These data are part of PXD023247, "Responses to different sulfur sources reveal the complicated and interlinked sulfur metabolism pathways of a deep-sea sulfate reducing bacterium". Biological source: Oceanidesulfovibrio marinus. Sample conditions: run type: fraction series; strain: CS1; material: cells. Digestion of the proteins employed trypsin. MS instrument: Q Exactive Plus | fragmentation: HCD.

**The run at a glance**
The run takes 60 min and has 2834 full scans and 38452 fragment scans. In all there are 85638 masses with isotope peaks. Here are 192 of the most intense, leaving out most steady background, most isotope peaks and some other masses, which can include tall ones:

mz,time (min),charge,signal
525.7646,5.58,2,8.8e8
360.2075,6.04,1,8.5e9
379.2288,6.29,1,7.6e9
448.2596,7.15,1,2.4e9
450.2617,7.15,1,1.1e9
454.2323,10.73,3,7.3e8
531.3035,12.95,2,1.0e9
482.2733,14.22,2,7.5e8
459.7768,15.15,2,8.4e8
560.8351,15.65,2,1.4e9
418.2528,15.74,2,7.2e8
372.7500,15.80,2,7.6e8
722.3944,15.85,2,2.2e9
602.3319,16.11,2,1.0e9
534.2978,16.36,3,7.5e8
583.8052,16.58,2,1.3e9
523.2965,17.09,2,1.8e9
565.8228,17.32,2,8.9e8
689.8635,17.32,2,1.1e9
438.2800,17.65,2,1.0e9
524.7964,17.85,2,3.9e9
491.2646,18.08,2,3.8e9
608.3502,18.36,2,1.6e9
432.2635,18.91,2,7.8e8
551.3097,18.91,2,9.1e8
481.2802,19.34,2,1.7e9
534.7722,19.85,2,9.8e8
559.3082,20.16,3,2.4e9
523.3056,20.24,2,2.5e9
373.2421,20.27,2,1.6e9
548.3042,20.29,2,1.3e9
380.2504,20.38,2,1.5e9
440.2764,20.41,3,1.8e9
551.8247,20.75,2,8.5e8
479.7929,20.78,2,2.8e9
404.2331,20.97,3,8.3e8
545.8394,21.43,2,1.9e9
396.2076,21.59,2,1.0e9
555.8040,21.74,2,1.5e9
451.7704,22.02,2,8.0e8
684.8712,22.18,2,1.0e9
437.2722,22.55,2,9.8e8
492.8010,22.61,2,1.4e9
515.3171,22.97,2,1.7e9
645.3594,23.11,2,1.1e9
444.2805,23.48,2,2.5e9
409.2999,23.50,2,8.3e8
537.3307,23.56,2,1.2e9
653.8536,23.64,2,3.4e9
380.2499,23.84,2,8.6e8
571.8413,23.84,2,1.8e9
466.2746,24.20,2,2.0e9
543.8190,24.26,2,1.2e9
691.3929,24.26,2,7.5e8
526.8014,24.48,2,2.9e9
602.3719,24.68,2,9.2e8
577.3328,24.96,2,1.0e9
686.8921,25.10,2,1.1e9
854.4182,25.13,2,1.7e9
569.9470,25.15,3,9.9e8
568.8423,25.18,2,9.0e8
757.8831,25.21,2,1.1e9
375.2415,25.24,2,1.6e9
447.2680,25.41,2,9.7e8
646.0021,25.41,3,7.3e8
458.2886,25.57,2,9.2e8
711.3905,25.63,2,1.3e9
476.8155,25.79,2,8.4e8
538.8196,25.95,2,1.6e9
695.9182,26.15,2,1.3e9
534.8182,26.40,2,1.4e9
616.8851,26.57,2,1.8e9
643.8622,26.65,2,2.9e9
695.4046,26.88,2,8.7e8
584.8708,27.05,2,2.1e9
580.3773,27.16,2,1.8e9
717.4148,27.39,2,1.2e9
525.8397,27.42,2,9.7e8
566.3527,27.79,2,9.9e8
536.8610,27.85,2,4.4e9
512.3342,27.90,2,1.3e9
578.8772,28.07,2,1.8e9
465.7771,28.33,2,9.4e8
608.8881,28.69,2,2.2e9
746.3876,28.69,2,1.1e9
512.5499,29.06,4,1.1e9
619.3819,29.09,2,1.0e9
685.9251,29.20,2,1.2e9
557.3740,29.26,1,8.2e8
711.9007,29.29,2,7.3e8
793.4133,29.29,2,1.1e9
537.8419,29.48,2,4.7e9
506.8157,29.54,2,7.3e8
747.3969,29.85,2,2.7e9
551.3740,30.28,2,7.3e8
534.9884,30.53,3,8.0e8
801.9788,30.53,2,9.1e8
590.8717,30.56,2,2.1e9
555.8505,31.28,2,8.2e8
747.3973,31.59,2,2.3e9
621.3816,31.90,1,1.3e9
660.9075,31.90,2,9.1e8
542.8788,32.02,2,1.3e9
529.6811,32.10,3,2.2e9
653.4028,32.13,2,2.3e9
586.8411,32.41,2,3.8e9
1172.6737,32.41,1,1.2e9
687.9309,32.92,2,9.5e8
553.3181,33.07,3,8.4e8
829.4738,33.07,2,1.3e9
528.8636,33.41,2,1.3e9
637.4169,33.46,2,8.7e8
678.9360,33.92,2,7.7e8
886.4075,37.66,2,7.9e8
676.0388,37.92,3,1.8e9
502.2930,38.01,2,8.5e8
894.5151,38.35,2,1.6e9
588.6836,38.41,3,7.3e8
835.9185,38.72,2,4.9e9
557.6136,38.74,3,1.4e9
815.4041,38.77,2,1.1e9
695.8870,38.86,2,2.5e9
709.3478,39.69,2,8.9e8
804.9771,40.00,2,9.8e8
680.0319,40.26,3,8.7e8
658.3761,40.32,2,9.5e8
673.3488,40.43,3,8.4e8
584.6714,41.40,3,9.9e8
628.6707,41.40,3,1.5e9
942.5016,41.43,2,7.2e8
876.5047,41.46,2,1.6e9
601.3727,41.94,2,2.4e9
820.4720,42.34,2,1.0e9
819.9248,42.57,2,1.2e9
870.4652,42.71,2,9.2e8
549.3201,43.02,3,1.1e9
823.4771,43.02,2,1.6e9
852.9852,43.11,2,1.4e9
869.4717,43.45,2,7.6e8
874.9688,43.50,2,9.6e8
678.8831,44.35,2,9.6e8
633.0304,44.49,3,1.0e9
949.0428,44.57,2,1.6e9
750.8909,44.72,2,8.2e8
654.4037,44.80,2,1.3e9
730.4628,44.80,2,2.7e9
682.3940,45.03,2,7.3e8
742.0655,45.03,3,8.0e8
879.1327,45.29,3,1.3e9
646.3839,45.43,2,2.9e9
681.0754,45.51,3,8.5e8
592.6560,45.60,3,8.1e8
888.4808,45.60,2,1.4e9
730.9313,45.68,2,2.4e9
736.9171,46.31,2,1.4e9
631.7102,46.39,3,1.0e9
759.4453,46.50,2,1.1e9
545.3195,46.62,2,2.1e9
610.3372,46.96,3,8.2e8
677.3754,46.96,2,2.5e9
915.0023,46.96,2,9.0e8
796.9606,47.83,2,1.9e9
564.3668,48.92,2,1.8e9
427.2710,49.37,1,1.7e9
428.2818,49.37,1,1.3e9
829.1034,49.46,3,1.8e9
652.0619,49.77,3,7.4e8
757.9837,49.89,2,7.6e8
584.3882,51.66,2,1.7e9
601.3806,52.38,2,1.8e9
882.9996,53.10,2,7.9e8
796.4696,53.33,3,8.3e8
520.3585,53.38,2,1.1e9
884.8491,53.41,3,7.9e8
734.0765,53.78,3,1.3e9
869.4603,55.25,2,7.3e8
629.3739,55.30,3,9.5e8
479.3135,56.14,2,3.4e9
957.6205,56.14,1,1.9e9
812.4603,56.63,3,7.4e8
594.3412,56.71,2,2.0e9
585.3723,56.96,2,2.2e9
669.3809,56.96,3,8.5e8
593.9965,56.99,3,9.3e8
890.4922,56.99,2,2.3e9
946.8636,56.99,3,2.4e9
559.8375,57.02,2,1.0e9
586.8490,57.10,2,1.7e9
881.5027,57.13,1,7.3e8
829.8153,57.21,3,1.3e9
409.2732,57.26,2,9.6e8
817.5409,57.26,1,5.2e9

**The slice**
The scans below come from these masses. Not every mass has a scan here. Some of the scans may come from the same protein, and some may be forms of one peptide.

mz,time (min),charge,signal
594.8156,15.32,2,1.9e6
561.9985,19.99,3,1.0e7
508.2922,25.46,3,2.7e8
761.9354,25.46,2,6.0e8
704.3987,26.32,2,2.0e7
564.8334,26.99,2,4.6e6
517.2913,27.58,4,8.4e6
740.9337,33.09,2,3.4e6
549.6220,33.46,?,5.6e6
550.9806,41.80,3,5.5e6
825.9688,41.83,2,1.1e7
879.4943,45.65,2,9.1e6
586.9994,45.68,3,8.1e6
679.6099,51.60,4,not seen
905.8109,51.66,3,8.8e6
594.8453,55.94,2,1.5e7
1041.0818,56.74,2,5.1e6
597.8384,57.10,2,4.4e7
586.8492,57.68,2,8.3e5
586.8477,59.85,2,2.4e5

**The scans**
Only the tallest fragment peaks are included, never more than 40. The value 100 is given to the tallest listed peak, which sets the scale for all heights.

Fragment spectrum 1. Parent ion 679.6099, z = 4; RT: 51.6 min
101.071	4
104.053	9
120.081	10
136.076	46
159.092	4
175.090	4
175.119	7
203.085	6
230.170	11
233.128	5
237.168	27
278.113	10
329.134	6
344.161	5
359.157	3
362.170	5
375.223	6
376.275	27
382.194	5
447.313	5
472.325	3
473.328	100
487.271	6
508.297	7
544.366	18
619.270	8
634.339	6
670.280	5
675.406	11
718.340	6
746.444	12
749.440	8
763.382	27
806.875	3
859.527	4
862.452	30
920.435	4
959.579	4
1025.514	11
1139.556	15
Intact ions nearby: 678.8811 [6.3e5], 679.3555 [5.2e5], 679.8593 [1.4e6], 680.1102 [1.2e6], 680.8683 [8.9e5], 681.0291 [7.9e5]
Possible identities:
#1 [+229.1629]-EQFEVYNPYTEQVIAMAPK[+229.1629] (99%)
Labelled peaks:
ion	m/z
imm Q	101.07
imm M	104.05
imm F	120.08
imm Y	136.08
AM-CO internal	175.09
AM internal	203.09
whole tag	230.17
y2++	237.17
YN internal	278.11
PYT-H2O internal	344.16
TEQ internal	359.16
PYT internal	362.17
y1	376.28
y2	473.33
b2	487.27
y3	544.37
PYTEQ internal	619.27
b3	634.34
y4	675.41
PYTEQV internal	718.34
y5	746.44
b4	763.38
y6	859.53
b5	862.45
b6	1025.51
b7	1139.56

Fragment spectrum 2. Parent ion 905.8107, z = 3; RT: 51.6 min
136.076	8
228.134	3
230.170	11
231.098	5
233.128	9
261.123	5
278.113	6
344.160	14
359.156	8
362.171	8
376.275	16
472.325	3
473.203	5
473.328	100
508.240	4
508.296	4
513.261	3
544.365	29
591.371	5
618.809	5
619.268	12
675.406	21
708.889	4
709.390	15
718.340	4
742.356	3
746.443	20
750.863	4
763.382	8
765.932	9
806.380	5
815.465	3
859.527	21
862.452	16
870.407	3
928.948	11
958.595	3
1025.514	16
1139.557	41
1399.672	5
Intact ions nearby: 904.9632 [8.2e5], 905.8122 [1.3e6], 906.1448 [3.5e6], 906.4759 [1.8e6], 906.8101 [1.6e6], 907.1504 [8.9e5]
The same neutral mass as scan 1, in a different charge state and at about the same time. Shared peaks include that scan's b6, b7, y1, y2, y3, y4, y5 and y6.
Possible identities:
#1 [+229.1629]-EQFEVYNPYTEQVIAMAPK[+229.1629] (99%)
Labelled peaks:
ion	m/z
imm Y	136.08
QV internal	228.13
whole tag	230.17
TE internal	231.10
PY-CO internal	233.13
PY internal	261.12
YN internal	278.11
PYT-H2O internal	344.16
TEQ internal	359.16
PYT internal	362.17
y1	376.28
y2	473.33
y3	544.37
PYTEQ internal	619.27
y4	675.41
PYTEQV internal	718.34
y5	746.44
b4	763.38
y6	859.53
b5	862.45
y7	958.60
b6	1025.51
b7	1139.56
b9	1399.67

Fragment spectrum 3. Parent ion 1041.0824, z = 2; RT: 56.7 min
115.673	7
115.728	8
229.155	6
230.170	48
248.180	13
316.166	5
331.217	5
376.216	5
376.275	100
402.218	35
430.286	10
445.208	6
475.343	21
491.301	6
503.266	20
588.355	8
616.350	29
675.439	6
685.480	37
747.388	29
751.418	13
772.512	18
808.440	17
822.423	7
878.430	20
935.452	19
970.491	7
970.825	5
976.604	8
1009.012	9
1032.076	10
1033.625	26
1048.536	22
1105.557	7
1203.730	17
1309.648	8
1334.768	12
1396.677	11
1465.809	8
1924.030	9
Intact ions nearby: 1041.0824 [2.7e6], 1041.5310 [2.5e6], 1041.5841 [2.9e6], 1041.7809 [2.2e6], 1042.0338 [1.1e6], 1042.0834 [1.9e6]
Possible identities:
#1 [+229.1629]-LFEQYGLNPDWLK[+229.1629] (55%)
Labelled peaks:
ion	m/z
whole tag	230.17
y1	376.28
y3	675.44
prec-H2O++	1032.08

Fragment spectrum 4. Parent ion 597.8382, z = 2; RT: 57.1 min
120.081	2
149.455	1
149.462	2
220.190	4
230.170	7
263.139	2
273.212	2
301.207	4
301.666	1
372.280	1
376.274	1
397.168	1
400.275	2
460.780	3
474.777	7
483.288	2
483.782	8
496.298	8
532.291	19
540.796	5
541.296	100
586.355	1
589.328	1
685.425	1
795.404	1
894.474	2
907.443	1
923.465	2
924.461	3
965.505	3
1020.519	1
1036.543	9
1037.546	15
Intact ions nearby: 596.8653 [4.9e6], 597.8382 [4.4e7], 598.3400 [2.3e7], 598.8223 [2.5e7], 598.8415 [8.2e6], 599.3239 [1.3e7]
Possible identities:
#1 [+229.1629]-AVWVIQDL with a sodium ion in place of a proton (+21.982 Da); the site is not settled (40%)
Labelled peaks:
ion	m/z
whole tag	230.17
a1	273.21
b1	301.21
a2	372.28
y3	397.17
b2	400.28
b3	586.36
prec-NH3++	589.33
b4	685.43
y6	795.40
y7	894.47

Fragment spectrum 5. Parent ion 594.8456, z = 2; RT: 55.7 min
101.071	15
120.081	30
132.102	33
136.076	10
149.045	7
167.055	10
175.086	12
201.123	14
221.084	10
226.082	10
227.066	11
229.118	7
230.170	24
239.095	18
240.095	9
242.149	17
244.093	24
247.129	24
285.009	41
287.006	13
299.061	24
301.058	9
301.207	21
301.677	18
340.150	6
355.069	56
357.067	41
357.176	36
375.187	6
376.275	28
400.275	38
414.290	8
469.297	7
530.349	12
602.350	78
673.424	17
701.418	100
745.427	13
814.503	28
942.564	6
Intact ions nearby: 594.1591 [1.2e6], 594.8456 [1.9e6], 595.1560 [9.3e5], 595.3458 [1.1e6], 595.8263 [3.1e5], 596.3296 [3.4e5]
Possible identities:
#1 [+229.1629]-AVW[+15.9949]VIQDL (90%)
Labelled peaks:
ion	m/z
imm Q	101.07
y1	132.10
y2-H2O	229.12
whole tag	230.17
IQ internal	242.15
QD internal	244.09
y2	247.13
b1	301.21
y3-H2O	357.18
y3	375.19
b2	400.28
b3	602.35
a4	673.42
b4	701.42
b5	814.50
b6	942.56

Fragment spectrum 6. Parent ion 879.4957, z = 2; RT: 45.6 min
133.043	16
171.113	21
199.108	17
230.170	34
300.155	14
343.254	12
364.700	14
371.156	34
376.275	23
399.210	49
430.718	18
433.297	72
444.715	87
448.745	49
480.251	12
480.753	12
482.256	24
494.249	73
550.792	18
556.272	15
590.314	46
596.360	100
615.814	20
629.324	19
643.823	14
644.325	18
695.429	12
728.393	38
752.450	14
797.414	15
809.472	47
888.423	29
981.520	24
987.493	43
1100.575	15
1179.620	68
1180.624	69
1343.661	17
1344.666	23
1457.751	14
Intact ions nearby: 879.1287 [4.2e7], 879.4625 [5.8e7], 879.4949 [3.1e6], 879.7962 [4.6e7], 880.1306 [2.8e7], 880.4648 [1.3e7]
Possible identities:
#1 [+229.1629]-LLMSGGILSPEQQR (60%)
#2 [+229.1629]-GNENIETLVAGGVVR as its M+1 isotope (10%)
More than one peptide fits the precursor and some of the fragments.
Labelled peaks (first sequence):
ion	m/z
whole tag	230.17
b1	343.25
Probable co-eluting peptide: [+229.1629]-HDFVC[+57.0215]VIEGGLPTGDGGVYGK[+229.1629]/3 at m/z 879.13, with y1 376.28, y2 433.30, b2 482.26, y3 596.36, b3 629.32, y4 695.43, b4 728.39, y5 752.45, y6 809.47, b5 888.42, y8 981.52, b6 987.49, b7 1100.58, y10 1179.62, b10 1343.66

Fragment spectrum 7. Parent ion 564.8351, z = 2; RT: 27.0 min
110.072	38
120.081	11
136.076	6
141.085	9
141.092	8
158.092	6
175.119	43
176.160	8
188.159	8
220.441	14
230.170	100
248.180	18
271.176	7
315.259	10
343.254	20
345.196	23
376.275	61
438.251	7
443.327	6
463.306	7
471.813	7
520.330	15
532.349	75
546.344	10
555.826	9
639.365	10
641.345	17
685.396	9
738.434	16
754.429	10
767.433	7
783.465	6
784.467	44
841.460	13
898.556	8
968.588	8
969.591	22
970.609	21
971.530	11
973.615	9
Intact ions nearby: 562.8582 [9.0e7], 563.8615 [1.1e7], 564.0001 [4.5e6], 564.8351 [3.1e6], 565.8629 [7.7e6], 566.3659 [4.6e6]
Possible identities:
#1 [+229.1629]-DGPAALSLR (99%)
Labelled peaks:
ion	m/z
y1-NH3	158.09
y1	175.12
whole tag	230.17
y2-NH3	271.18
b1	345.20
prec-H2O++	555.83
b5	641.35
b6	754.43
y8-NH3	767.43
y8	784.47
b7	841.46

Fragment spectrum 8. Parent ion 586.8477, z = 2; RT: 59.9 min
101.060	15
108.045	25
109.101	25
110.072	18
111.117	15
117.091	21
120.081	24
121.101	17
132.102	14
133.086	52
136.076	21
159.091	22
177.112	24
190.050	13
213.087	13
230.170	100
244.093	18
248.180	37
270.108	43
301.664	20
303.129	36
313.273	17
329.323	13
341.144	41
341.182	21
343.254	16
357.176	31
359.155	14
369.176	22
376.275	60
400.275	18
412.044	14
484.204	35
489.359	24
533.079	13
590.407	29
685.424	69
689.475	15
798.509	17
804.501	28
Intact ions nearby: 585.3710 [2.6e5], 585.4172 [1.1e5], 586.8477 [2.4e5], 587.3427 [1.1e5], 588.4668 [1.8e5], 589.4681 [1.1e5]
Relative to scan 5, this peptide measures about 16.00 Da lighter. Shared peaks include that scan's b2 and y1. Moved by the same mass: scan 5's b4 to 685.42, b5 to 798.51.
Possible identities:
#1 [+229.1629]-AVWVIQDL (95%)
Labelled peaks:
ion	m/z
y1	132.10
imm W	159.09
whole tag	230.17
y3-H2O	357.18
b2	400.28
b4	685.42
b5	798.51

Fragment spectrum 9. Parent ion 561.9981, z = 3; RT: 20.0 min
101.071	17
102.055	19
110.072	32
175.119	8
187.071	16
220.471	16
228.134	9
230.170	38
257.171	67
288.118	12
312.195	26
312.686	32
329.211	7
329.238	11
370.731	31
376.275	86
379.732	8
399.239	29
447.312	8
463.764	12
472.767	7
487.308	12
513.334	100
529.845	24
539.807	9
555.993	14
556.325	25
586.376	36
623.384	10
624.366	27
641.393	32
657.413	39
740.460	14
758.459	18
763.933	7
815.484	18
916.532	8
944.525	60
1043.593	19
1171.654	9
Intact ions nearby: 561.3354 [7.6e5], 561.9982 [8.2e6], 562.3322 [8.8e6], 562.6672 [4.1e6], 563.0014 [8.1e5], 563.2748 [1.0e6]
Possible identities:
#1 [+229.1629]-VTGVATGEVQHK[+229.1629] (99%)
Labelled peaks:
ion	m/z
imm Q	101.07
imm E	102.06
imm H	110.07
GE internal	187.07
VQ internal	228.13
whole tag	230.17
y2++	257.17
TGE internal	288.12
y3-NH3++	312.69
b1	329.24
y4++	370.73
y1	376.28
y6++	463.76
b3	487.31
y2	513.33
prec-H2O+++	555.99
prec-NH3+++	556.33
b4	586.38
y3-H2O	623.38
y3-NH3	624.37
y3	641.39
b5	657.41
y4	740.46
b6	758.46
b7	815.48
a8	916.53
b8	944.53
b9	1043.59
b10	1171.65

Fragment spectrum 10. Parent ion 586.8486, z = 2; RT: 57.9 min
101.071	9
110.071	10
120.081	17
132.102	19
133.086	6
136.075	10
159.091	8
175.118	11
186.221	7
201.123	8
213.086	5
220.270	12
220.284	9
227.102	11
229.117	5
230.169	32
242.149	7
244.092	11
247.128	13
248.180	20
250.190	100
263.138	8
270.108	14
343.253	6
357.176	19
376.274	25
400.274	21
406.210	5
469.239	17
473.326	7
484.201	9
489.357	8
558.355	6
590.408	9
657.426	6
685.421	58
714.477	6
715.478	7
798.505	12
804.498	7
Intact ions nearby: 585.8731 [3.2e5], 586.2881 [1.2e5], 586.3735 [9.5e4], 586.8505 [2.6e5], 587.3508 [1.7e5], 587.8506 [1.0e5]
The same precursor as scan 8, but 2 min earlier. Shared peaks include scan 8's b2, b4, b5 and y1.
Possible identities:
#1 [+229.1629]-AVWVIQDL (99%)
Labelled peaks:
ion	m/z
imm Q	101.07
y1	132.10
imm W	159.09
y2-H2O	229.12
whole tag	230.17
y2	247.13
y3-H2O	357.18
b2	400.27
a3	558.36
a4	657.43
b4	685.42
b5	798.51

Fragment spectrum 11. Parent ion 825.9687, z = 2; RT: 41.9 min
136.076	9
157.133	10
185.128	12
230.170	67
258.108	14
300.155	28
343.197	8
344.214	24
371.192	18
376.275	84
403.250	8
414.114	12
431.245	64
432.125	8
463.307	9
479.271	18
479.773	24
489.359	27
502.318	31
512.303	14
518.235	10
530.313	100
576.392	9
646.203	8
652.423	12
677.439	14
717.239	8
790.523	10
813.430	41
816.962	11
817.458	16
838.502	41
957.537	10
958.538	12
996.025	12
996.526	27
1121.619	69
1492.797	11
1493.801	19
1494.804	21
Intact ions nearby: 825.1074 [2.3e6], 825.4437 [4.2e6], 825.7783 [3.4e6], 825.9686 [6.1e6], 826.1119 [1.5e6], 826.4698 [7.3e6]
Possible identities:
#1 [+229.1629]-NSVPADWYLK[+229.1629] (99%)
Labelled peaks:
ion	m/z
imm Y	136.08
whole tag	230.17
b1	344.21
y1	376.28
a2	403.25
b2	431.25
y2	489.36
a3	502.32
b3-H2O	512.30
b3	530.31
y3	652.42
b6	813.43
prec-H2O++	816.96
prec-NH3++	817.46
y4	838.50
y7	1121.62

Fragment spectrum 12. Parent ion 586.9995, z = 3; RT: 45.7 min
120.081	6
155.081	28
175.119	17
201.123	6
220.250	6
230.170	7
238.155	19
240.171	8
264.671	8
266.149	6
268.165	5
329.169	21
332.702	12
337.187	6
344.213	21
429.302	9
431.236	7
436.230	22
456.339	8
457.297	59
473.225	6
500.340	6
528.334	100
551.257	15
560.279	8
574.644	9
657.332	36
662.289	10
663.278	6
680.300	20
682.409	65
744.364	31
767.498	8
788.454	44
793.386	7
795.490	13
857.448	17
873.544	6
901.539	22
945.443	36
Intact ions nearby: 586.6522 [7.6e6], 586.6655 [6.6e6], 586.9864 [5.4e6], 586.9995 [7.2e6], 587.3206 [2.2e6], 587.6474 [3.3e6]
Possible identities:
#1 [+229.1629]-LLMSGGILSPEQQR as its M+1 isotope (99%)
Labelled peaks:
ion	m/z
y1	175.12
whole tag	230.17
y5++	329.17
y3	431.24
b2	456.34
y4	560.28
y5	657.33
y6	744.36
b6	788.45
y7	857.45
a7	873.54
b7	901.54

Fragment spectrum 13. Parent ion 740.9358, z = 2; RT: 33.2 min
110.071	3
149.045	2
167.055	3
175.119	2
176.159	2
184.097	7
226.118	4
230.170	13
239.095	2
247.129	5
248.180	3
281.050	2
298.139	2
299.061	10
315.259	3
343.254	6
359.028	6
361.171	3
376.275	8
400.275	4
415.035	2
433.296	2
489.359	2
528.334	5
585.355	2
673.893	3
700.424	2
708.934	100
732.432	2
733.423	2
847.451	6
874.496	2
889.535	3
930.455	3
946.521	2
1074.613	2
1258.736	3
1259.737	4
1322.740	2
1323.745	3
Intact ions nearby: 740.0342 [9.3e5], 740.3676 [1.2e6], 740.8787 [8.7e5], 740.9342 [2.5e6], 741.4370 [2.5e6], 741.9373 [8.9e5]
Possible identities:
#1 [+229.1629]-LGQGPM[+15.9949]YLK[+229.1629] (90%)
Labelled peaks:
ion	m/z
whole tag	230.17
a1	315.26
b1	343.25
y1	376.28
b2	400.28
y2	489.36
b3	528.33
b4	585.36
prec-CH4SO++	708.93
y6-CH4SO	889.54
y8-CH4SO	1074.61

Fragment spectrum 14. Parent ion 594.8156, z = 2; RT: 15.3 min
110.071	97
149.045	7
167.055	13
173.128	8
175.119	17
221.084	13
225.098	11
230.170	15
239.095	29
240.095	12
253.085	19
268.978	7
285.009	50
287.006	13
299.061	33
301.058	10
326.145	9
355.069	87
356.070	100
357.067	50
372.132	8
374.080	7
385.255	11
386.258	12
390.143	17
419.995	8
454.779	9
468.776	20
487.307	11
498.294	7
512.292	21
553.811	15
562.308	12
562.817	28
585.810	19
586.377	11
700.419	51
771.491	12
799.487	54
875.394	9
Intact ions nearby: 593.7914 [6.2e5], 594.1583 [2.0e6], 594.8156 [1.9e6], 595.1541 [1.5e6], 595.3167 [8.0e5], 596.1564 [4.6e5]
Possible identities:
#1 [+229.1629]-GTVVNVHSM[+15.9949] (98%)
Labelled peaks:
ion	m/z
imm H	110.07
whole tag	230.17
y2	253.09
y3-CH4SO	326.15
y3-H2O	372.13
y3	390.14
b7++	468.78
b3	487.31
b8++	512.29
prec-CH4SO++	562.82
prec-H2O++	585.81
b4	586.38
b5	700.42
a6	771.49
b6	799.49

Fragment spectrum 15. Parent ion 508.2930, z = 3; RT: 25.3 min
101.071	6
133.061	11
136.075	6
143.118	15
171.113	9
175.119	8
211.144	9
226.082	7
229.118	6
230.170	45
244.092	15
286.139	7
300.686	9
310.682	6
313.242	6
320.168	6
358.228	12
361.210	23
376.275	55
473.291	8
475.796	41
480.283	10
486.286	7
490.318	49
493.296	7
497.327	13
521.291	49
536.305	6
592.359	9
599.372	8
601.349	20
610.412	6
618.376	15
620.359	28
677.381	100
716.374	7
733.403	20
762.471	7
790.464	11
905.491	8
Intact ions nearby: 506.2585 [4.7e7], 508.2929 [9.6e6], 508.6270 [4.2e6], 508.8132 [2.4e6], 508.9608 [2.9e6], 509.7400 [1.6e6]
Possible identities:
#1 [+229.1629]-GAYVGIDQNK[+229.1629] (99%)
Labelled peaks:
ion	m/z
imm Q	101.07
imm Y	136.08
GI-CO internal	143.12
GI internal	171.11
ID internal	229.12
whole tag	230.17
DQ internal	244.09
GID internal	286.14
b2	358.23
y1	376.28
y2-NH3	473.29
y2	490.32
a3	493.30
b3	521.29
y3-NH3	601.35
y3	618.38
b4	620.36
b5	677.38
y4-NH3	716.37
y4	733.40
a6	762.47
b6	790.46
b7	905.49

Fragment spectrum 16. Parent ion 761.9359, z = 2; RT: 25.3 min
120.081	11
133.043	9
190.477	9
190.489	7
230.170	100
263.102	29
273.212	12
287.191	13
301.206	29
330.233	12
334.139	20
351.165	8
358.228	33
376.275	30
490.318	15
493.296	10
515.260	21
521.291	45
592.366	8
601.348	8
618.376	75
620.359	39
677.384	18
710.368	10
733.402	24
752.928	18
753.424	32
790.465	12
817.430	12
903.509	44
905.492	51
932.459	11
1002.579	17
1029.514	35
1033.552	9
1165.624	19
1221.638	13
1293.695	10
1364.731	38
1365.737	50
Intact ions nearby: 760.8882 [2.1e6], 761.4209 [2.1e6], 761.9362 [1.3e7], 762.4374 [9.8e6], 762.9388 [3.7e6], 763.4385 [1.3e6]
Same neutral mass as scan 15, at another charge and at about the same time. The peaks in common include that scan's b4, b5, b6, b7, y1, y2, y3 and y4.
Possible identities:
#1 [+229.1629]-GAYVGIDQNK[+229.1629] (99%)
Labelled peaks:
ion	m/z
whole tag	230.17
b1	287.19
a2	330.23
b2	358.23
y1	376.28
y2	490.32
a3	493.30
b3	521.29
a4	592.37
y3-NH3	601.35
y3	618.38
b4	620.36
b5	677.38
y4	733.40
prec-H2O++	752.93
prec-NH3++	753.42
b6	790.47
y6	903.51
b7	905.49
y7	1002.58
b8	1033.55

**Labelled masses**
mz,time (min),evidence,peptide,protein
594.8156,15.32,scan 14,[+229.1629]-GTVVNVHSM[+15.9949],Helix-turn-helix transcriptional regulator (A0A6P1ZLK0)
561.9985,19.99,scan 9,[+229.1629]-VTGVATGEVQHK[+229.1629],DUF502 domain-containing protein (A0A6P1ZJY6)
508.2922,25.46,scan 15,[+229.1629]-GAYVGIDQNK[+229.1629],Helix-turn-helix transcriptional regulator (A0A6P1ZLK0)
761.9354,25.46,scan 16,[+229.1629]-GAYVGIDQNK[+229.1629],Helix-turn-helix transcriptional regulator (A0A6P1ZLK0)
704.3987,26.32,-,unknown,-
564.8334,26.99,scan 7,[+229.1629]-DGPAALSLR,Helix-turn-helix transcriptional regulator (A0A6P1ZLK0)
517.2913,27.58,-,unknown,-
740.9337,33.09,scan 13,[+229.1629]-LGQGPM[+15.9949]YLK[+229.1629],Helix-turn-helix transcriptional regulator (A0A6P1ZLK0)
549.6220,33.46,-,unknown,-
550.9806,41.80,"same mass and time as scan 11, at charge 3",[+229.1629]-NSVPADWYLK[+229.1629],Helix-turn-helix transcriptional regulator (A0A6P1ZLK0)
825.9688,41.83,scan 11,[+229.1629]-NSVPADWYLK[+229.1629],Helix-turn-helix transcriptional regulator (A0A6P1ZLK0)
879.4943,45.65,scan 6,[+229.1629]-LLMSGGILSPEQQR (uncertain),"DUF502 domain-containing protein (A0A6P1ZJY6), if the peptide is right"
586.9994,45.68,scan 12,[+229.1629]-LLMSGGILSPEQQR as its M+1 isotope,DUF502 domain-containing protein (A0A6P1ZJY6)
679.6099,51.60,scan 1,[+229.1629]-EQFEVYNPYTEQVIAMAPK[+229.1629],aldA
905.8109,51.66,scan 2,[+229.1629]-EQFEVYNPYTEQVIAMAPK[+229.1629],aldA
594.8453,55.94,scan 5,[+229.1629]-AVW[+15.9949]VIQDL,Helix-turn-helix transcriptional regulator (A0A6P1ZLK0)
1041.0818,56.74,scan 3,[+229.1629]-LFEQYGLNPDWLK[+229.1629] (uncertain),"Helix-turn-helix transcriptional regulator (A0A6P1ZLK0), if the peptide is right"
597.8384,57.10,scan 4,"[+229.1629]-AVWVIQDL and a sodium ion in place of a proton (+21.982 Da), position not fixed by the fragments (only a guess)","Helix-turn-helix transcriptional regulator (A0A6P1ZLK0), if the peptide is right"
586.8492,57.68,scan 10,[+229.1629]-AVWVIQDL,Helix-turn-helix transcriptional regulator (A0A6P1ZLK0)
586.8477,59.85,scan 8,[+229.1629]-AVWVIQDL,Helix-turn-helix transcriptional regulator (A0A6P1ZLK0)

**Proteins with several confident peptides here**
- Scans 5, 7, 8, 10, 11, 13, 14, 15 and 16: 6 peptides of Helix-turn-helix transcriptional regulator (DQK91_01655, A0A6P1ZLK0). These scans cover residues 41-50, 64-72, 81-89, 102-110, 156-165 and 224-231 of its 231 residues. Scans 3 and 4 may belong here too.
- Scans 9 and 12: 2 peptides of DUF502 domain-containing protein (DQK91_04355, A0A6P1ZJY6). These scans cover residues 136-147 and 189-202 of its 223 residues. Scan 6 may belong here too.